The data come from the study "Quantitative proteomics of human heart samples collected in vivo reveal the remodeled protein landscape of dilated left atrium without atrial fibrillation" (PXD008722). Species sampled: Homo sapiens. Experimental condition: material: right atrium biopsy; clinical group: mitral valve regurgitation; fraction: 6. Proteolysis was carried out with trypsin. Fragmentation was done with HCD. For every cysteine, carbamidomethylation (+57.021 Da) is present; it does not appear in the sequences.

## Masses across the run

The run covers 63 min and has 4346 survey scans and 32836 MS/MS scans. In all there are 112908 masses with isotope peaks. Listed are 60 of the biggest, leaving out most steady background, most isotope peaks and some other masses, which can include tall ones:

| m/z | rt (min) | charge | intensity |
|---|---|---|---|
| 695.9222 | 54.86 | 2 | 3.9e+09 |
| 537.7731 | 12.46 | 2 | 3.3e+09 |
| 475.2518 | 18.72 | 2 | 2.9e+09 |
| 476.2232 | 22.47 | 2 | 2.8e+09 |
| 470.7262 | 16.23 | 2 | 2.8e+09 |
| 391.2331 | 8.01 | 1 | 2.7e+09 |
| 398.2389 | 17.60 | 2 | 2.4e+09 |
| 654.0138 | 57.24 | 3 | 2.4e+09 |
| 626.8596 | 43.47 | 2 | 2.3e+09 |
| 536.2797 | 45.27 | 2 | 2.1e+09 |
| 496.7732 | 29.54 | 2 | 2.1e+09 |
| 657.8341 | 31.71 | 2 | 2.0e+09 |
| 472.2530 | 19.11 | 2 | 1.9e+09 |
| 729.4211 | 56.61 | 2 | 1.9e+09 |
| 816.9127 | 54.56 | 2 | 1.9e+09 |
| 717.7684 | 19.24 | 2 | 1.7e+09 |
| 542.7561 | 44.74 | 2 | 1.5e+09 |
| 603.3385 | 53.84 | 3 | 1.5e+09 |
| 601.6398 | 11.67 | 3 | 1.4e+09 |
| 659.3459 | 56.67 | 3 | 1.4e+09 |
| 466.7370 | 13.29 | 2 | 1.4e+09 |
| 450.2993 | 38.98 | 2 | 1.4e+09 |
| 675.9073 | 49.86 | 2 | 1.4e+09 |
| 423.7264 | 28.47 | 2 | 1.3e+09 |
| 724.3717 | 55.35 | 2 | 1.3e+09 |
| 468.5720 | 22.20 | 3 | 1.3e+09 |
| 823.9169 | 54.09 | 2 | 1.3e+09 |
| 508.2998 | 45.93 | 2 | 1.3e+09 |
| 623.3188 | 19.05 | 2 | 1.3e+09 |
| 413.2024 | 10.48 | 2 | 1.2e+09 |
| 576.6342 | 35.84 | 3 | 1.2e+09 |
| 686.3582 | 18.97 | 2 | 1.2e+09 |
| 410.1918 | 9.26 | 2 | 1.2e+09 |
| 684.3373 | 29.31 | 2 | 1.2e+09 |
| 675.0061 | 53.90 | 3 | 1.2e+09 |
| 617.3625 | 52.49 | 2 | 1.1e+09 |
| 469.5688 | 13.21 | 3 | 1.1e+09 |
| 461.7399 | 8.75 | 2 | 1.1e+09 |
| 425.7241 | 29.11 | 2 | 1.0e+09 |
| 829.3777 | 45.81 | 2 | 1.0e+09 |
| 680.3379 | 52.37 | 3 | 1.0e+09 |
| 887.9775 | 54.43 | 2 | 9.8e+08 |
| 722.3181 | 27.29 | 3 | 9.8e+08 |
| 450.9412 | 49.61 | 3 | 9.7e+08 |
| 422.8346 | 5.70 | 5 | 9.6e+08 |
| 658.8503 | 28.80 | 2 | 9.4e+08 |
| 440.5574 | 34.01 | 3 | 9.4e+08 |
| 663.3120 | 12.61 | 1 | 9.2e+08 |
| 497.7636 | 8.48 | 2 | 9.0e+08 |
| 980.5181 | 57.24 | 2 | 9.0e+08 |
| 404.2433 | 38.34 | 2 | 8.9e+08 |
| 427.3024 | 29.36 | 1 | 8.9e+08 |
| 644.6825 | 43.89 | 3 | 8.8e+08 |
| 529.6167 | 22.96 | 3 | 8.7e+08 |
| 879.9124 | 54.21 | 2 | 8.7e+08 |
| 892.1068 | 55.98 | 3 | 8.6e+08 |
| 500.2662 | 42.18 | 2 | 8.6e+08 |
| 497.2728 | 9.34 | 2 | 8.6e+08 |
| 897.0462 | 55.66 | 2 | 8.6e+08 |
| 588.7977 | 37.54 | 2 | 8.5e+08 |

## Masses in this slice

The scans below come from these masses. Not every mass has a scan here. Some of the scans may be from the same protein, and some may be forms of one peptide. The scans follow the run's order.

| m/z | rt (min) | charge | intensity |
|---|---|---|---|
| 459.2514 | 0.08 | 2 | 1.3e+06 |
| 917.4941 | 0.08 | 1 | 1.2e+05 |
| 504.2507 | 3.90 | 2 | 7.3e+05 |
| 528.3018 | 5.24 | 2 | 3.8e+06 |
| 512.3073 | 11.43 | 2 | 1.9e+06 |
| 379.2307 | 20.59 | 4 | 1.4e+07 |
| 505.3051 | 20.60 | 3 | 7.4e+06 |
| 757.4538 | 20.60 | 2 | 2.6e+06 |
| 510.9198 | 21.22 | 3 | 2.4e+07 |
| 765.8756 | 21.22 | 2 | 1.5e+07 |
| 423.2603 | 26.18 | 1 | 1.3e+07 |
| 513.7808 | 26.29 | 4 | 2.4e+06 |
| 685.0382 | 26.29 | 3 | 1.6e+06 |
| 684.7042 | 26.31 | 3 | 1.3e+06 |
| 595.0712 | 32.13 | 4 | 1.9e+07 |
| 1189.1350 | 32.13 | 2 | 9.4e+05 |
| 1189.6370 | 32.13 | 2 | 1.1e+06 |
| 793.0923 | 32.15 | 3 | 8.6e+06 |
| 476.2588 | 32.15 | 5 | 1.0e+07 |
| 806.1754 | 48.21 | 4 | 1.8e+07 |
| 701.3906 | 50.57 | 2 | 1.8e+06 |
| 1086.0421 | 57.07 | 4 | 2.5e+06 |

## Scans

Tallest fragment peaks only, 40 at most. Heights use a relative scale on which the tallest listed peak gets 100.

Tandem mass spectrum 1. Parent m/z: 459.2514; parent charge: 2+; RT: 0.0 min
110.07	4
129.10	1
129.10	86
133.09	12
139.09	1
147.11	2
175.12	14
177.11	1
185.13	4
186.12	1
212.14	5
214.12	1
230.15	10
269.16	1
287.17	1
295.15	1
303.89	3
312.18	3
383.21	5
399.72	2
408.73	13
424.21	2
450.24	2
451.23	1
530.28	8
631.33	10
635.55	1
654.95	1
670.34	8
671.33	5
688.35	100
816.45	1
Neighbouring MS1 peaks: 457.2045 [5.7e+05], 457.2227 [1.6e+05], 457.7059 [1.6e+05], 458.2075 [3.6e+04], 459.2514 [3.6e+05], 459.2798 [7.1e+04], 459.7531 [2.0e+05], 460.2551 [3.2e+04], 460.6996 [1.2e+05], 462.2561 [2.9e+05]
Ranking: {"TKGTFAHR": "99%"}
What each peak is: 688.35 -> y6; 175.12 -> y1; 408.73 -> y7(2+); 230.15 -> b2; 631.33 -> y5; 670.34 -> y6-18; 530.28 -> y4; 212.14 -> b2-18; 671.33 -> y6-17; 383.21 -> y3; 110.07 -> imm(H); 312.18 -> y2; 399.72 -> y7-18(2+); 450.24 -> parent-18(2+); 816.45 -> y7; 295.15 -> y2-17; 287.17 -> b3; 186.12 -> int. KG; 269.16 -> b3-18

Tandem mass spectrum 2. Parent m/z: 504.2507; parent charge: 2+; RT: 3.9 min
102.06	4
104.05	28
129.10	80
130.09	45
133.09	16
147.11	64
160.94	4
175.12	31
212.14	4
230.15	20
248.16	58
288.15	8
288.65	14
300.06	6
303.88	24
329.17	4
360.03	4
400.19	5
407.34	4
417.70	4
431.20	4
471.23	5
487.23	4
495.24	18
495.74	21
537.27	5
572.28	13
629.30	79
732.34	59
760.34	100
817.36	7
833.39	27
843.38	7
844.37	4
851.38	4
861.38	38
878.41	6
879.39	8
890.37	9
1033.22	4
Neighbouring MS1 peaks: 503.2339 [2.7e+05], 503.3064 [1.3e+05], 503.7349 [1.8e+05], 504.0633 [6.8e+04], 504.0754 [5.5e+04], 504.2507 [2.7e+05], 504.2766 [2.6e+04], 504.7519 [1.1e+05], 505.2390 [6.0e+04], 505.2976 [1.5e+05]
Ranking: {"RENATGMTK": "99%"}
What each peak is: 760.34 -> b7; 129.10 -> y1-18; 629.30 -> b6; 147.11 -> y1; 732.34 -> a7; 248.16 -> y2; 130.09 -> y1-17; 861.38 -> b8; 104.05 -> imm(M); 833.39 -> a8; 495.74 -> parent-17(2+); 230.15 -> y2-18; 495.24 -> parent-18(2+); 572.28 -> b5; 843.38 -> b8-18; 400.19 -> b3; 537.27 -> y5; 471.23 -> b4; 102.06 -> imm(E); 431.20 -> b8(2+); 851.38 -> y8; 844.37 -> b8-17

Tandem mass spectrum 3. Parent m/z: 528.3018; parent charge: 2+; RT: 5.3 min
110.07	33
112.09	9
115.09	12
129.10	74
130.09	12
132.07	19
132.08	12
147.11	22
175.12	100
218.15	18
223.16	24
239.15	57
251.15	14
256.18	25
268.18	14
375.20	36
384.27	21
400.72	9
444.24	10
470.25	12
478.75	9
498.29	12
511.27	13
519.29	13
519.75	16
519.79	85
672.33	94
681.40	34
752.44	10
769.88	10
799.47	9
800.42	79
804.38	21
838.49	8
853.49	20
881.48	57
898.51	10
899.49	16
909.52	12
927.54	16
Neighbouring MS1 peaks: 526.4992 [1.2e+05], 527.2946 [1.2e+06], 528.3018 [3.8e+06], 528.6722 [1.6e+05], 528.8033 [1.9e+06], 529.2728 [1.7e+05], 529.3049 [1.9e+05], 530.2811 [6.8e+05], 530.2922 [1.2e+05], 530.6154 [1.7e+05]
Ranking: {"VRKPAEAER": "99%"}
What each peak is: 175.12 -> y1; 672.33 -> y6; 519.79 -> parent-17(2+); 800.42 -> y7; 239.15 -> b2-17; 881.48 -> b8; 375.20 -> y3; 681.40 -> b6; 256.18 -> b2; 384.27 -> b3; 853.49 -> a8; 519.29 -> parent-18(2+); 470.25 -> y8-17(2+); 752.44 -> b7; 112.09 -> imm(R-17); 400.72 -> y7(2+)

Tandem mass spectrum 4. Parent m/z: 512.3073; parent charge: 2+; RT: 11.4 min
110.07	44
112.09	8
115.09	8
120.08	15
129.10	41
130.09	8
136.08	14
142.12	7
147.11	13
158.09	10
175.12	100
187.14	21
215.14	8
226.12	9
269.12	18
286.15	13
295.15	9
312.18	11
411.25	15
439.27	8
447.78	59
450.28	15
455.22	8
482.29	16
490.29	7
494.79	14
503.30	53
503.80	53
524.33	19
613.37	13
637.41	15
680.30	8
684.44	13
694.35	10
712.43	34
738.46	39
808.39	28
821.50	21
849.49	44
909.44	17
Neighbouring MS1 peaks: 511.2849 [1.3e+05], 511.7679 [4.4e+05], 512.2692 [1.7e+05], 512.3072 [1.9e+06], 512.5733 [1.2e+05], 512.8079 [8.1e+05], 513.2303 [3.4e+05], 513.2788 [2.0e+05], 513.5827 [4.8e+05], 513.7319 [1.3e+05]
Ranking: {"ERTLLVHR": "99%"}
What each peak is: 175.12 -> y1; 447.78 -> y7(2+); 503.30 -> parent-18(2+); 503.80 -> parent-17(2+); 849.49 -> b7; 110.07 -> imm(H); 738.46 -> y6; 712.43 -> b6; 187.14 -> int. TL-28; 821.50 -> a7; 524.33 -> y4; 269.12 -> b2-17; 637.41 -> y5; 411.25 -> y3; 613.37 -> b5; 684.44 -> a6; 286.15 -> b2; 312.18 -> y2; 158.09 -> y1-17; 295.15 -> y2-17; 215.14 -> int. TL; 112.09 -> imm(R-17); 439.27 -> y7-17(2+)

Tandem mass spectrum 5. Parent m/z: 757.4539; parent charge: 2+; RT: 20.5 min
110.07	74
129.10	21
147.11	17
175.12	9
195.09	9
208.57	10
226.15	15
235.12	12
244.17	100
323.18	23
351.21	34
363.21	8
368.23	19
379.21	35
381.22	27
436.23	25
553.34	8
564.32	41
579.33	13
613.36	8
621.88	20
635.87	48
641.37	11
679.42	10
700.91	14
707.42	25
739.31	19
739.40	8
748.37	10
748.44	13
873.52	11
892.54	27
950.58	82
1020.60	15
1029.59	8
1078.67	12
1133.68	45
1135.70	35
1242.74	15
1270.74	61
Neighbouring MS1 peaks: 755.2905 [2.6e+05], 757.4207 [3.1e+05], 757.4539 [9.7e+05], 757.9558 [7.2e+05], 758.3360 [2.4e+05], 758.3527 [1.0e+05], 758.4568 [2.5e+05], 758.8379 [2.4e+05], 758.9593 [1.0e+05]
Ranking: {"IGAHGKPVIFLHPK": "99%"}
What each peak is: 244.17 -> y2; 950.58 -> y8; 110.07 -> imm(H); 1270.74 -> b12; 635.87 -> b12(2+); 1133.68 -> b11; 564.32 -> b6; 1135.70 -> y10; 379.21 -> b4; 351.21 -> a4; 381.22 -> y3; 436.23 -> b5; 707.42 -> int. PVIFLH; 323.18 -> int. HGK; 129.10 -> y1-18; 147.11 -> y1; 1020.60 -> b10; 1242.74 -> a12; 226.15 -> y2-18; 700.91 -> y13(2+); 748.44 -> parent-18(2+); 1078.67 -> y9; 235.12 -> int. HP; 641.37 -> y5; 873.52 -> b9; 195.09 -> int. HG; 363.21 -> y3-18

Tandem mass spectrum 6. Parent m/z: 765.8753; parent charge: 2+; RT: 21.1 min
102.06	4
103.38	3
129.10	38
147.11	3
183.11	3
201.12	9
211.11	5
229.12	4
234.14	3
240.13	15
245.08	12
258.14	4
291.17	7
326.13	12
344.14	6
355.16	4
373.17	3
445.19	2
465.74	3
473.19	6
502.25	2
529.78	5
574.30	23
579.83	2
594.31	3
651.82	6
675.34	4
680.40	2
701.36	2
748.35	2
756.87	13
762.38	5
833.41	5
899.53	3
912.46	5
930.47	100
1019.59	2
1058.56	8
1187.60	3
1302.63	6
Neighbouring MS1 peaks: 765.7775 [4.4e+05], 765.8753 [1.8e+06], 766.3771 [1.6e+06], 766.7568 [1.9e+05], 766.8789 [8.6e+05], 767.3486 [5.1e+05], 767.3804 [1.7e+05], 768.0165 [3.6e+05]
Ranking: {"EVDEKPASTPWGSK": "99%"}
What each peak is: 930.47 -> y9; 129.10 -> y1-18; 574.30 -> y5; 240.13 -> int. EK-18; 756.87 -> parent-18(2+); 326.13 -> b3-18; 245.08 -> int. DE; 201.12 -> a2; 1058.56 -> y10; 291.17 -> y3; 473.19 -> b4; 651.82 -> y12(2+); 1302.63 -> y12; 344.14 -> b3; 833.41 -> y8; 912.46 -> y9-18; 529.78 -> y10(2+); 762.38 -> y7; 211.11 -> b2-18; 675.34 -> y6; 229.12 -> b2; 258.14 -> int. EK; 102.06 -> a1; 355.16 -> int. DEK-18; 147.11 -> y1; 1187.60 -> y11; 373.17 -> int. DEK; 234.14 -> y2; 594.31 -> y11(2+); 465.74 -> y9(2+); 701.36 -> y13(2+); 445.19 -> a4

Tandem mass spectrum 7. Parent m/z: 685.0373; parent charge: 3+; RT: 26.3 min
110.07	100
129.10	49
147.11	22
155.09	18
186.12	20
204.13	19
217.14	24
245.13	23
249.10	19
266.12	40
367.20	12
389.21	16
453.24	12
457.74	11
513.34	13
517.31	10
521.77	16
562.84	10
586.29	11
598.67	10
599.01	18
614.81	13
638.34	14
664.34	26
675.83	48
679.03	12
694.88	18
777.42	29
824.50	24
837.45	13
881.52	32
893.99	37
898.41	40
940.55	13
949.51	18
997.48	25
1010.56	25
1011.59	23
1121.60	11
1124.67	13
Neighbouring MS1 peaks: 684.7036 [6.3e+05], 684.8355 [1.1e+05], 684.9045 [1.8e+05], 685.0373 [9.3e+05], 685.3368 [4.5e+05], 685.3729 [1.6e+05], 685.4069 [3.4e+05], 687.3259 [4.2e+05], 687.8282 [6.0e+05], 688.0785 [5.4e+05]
Ranking: {"HQLLGDLHQEGPPLKGAGGK isolated at M+1": "99%"}
What each peak is: 110.07 -> imm(H); 129.10 -> y1-18; 266.12 -> b2; 893.99 -> y18(2+); 881.52 -> y10; 777.42 -> b7; 664.34 -> b6; 1010.56 -> y11; 824.50 -> y9; 147.11 -> y1; 186.12 -> y2-18; 249.10 -> b2-17; 204.13 -> y2; 949.51 -> y19-17(2+); 694.88 -> y14(2+); 389.21 -> y5; 521.77 -> b9(2+); 638.34 -> y13(2+); 614.81 -> b11(2+); 837.45 -> y17(2+); 679.03 -> parent-17(3+); 1121.60 -> y12-17; 457.74 -> b8(2+); 586.29 -> b10(2+); 517.31 -> y6

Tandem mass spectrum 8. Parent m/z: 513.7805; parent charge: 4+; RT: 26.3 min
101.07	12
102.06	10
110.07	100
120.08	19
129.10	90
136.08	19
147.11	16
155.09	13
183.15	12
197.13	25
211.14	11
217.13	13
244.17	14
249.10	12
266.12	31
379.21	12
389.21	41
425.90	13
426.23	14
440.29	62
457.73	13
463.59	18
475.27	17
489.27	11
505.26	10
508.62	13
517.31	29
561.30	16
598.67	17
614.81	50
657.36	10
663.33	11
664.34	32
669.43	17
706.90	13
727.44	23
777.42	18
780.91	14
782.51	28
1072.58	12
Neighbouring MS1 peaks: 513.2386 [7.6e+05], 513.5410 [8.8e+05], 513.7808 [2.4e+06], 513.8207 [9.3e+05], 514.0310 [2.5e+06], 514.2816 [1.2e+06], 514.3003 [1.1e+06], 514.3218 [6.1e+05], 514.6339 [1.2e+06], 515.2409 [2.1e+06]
Ranking: {"HQLLGDLHQEGPPLKGAGGK": "99%"}
What each peak is: 110.07 -> imm(H); 129.10 -> y1-18; 614.81 -> b11(2+); 389.21 -> y5; 664.34 -> b6; 266.12 -> b2; 517.31 -> y6; 727.44 -> y8; 463.59 -> y14(3+); 777.42 -> b7; 475.27 -> b4-17; 147.11 -> y1; 561.30 -> y12-17(2+); 780.91 -> y16(2+); 426.23 -> y13(3+)+i; 425.90 -> y13(3+); 379.21 -> b3; 183.15 -> int. PL-28; 249.10 -> b2-17; 101.07 -> imm(Q); 211.14 -> int. PL; 663.33 -> b12(2+); 102.06 -> imm(E)

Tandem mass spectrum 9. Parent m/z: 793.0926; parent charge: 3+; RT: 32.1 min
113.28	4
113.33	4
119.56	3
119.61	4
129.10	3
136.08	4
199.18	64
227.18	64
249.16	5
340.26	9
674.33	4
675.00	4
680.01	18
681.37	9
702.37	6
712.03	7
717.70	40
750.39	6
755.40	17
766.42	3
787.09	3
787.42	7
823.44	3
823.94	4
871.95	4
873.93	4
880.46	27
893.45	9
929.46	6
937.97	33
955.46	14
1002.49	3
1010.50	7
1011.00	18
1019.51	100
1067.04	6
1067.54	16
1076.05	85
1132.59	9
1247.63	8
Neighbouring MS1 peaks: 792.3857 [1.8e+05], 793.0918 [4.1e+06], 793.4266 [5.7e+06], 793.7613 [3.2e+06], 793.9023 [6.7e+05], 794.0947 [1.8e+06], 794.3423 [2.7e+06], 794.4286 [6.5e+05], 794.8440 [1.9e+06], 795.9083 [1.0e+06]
Ranking: {"LLIYDNNKRPSGIPDRFSGSK": "99%"}
What each peak is: 1019.51 -> y18(2+); 1076.05 -> y19(2+); 227.18 -> b2; 199.18 -> a2; 717.70 -> y19(3+); 937.97 -> y17(2+); 880.46 -> y16(2+); 1011.00 -> y18-17(2+); 680.01 -> y18(3+); 755.40 -> y20(3+); 1067.54 -> y19-17(2+); 893.45 -> y8; 681.37 -> y6; 1132.59 -> y20(2+); 340.26 -> b3; 1247.63 -> y12; 787.42 -> parent-17(3+); 1010.50 -> y18-18(2+); 1067.04 -> y19-18(2+); 702.37 -> y13(2+); 929.46 -> y17-17(2+); 136.08 -> imm(Y); 871.95 -> y16-17(2+); 823.94 -> y15(2+)+i; 766.42 -> y14(2+); 129.10 -> y1-18; 823.44 -> y15(2+); 787.09 -> parent-18(3+)

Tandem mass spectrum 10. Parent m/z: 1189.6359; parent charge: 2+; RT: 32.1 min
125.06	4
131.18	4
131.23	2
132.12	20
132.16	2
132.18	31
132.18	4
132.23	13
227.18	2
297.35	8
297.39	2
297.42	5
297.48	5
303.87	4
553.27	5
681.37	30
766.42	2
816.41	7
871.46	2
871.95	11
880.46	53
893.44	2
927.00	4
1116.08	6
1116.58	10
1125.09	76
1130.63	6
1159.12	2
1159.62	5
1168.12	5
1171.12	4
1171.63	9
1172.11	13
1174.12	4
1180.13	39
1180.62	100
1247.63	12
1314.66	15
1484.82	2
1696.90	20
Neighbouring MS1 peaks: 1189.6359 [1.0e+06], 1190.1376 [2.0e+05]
Ranking: {"LLIYDNNKRPSGIPDRFSGSK isolated at M+1": "90%"}
What each peak is: 1180.62 -> parent-17(2+); 880.46 -> y16(2+); 1180.13 -> parent-18(2+); 681.37 -> y6; 1696.90 -> b15; 1247.63 -> y12; 871.95 -> y16-17(2+); 1116.58 -> b20(2+)+i; 1130.63 -> b9; 1116.08 -> b20(2+); 927.00 -> b16(2+); 766.42 -> y14(2+); 893.44 -> y8; 871.46 -> y16-18(2+); 227.18 -> b2; 1484.82 -> b13

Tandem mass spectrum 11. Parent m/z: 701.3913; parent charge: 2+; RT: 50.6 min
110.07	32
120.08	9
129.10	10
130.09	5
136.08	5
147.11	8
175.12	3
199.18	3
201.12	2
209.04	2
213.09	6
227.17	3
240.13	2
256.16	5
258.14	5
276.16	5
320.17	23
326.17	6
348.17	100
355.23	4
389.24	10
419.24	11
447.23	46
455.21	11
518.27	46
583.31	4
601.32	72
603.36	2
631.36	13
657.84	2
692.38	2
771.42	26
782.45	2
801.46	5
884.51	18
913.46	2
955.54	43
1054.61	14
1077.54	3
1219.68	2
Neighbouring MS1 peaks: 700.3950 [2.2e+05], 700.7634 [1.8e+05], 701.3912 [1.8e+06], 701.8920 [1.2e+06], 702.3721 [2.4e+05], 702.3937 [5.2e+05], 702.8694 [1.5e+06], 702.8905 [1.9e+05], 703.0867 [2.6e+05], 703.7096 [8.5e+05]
Ranking: {"LN[Ammonia-loss]HVAIAVPDLEK": "70%"}
What each peak is: 348.17 -> b3; 601.32 -> y5; 447.23 -> b4; 518.27 -> b5; 955.54 -> y9; 110.07 -> imm(H); 771.42 -> y7; 320.17 -> a3; 884.51 -> y8; 1054.61 -> y10; 631.36 -> b6; 419.24 -> a4; 455.21 -> int. PDLE; 389.24 -> y3; 129.10 -> y1-18; 147.11 -> y1; 213.09 -> int. PD; 326.17 -> int. PDL; 276.16 -> y2; 801.46 -> b8; 258.14 -> y2-18; 256.16 -> int. AIA; 130.09 -> y1-17; 355.23 -> int. VAIA; 583.31 -> y5-18; 603.36 -> a6; 692.38 -> parent-18(2+)

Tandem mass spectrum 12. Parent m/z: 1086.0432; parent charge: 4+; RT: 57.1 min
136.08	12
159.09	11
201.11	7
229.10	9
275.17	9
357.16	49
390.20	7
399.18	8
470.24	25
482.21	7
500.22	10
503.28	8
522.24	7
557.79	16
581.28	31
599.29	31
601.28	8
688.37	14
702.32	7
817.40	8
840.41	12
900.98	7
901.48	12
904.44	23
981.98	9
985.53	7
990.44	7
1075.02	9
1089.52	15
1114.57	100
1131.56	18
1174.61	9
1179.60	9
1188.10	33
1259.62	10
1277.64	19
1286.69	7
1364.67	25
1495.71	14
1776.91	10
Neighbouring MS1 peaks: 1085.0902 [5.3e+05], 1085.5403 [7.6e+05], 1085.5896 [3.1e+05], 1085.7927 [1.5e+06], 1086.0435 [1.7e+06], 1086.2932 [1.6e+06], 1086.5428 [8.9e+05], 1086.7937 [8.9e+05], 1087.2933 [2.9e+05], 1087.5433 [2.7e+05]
Ranking: {"NFHTVPYMVGINKQEFGWLIPMQLMSYPLSEGQLDQK isolated at M+2": "99%"}
What each peak is: 1114.57 -> y10; 357.16 -> int. PMQ; 1188.10 -> b20(2+); 581.28 -> b5-18; 599.29 -> b5; 1364.67 -> y12; 470.24 -> int. IPMQ; 904.44 -> y8; 1277.64 -> y11; 1131.56 -> b19(2+); 557.79 -> y10(2+); 1089.52 -> b9; 688.37 -> y6; 1495.71 -> y13; 136.08 -> imm(Y); 159.09 -> imm(W); 500.22 -> b4; 1259.62 -> b11; 981.98 -> b17(2+); 1075.02 -> b18(2+); 229.10 -> int. PM; 1179.60 -> b20-17(2+); 275.17 -> y2; 399.18 -> b3; 601.28 -> int. PMQLM; 817.40 -> y7; 503.28 -> y4; 482.21 -> b4-18; 390.20 -> y3; 201.11 -> int. PM-28; 990.44 -> b8

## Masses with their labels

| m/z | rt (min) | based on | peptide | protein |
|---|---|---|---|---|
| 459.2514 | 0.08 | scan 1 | TKGTFAHR | APOB |
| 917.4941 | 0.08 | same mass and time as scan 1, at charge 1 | TKGTFAHR | APOB |
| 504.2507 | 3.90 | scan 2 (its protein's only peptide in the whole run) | RENATGMTK | MAPDA (rests on one peptide) |
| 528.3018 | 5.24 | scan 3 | VRKPAEAER | FLOT1 |
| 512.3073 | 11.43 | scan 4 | ERTLLVHR | RTCB |
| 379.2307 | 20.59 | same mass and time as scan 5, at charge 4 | IGAHGKPVIFLHPK | MCEE |
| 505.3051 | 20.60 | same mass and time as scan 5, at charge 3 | IGAHGKPVIFLHPK | MCEE |
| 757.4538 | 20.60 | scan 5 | IGAHGKPVIFLHPK | MCEE |
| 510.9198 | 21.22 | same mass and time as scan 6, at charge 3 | EVDEKPASTPWGSK | ARPC1A |
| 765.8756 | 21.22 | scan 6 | EVDEKPASTPWGSK | ARPC1A |
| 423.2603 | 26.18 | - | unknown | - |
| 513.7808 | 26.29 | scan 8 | HQLLGDLHQEGPPLKGAGGK | MAPT |
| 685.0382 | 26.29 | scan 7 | HQLLGDLHQEGPPLKGAGGK isolated at M+1 | MAPT |
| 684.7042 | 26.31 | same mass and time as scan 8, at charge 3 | HQLLGDLHQEGPPLKGAGGK | MAPT |
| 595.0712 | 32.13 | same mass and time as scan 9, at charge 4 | LLIYDNNKRPSGIPDRFSGSK | IGLV1-51 |
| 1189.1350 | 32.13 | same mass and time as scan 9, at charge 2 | LLIYDNNKRPSGIPDRFSGSK | IGLV1-51 |
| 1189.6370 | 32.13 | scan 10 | LLIYDNNKRPSGIPDRFSGSK isolated at M+1 | IGLV1-51 |
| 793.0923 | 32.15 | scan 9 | LLIYDNNKRPSGIPDRFSGSK | IGLV1-51 |
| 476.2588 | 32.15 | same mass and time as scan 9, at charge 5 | LLIYDNNKRPSGIPDRFSGSK | IGLV1-51 |
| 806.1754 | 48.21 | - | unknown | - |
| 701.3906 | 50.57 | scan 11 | LN[Ammonia-loss]HVAIAVPDLEK (uncertain) | MCEE, if the peptide is right |
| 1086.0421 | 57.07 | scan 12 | NFHTVPYMVGINKQEFGWLIPMQLMSYPLSEGQLDQK isolated at M+2 | CES1 |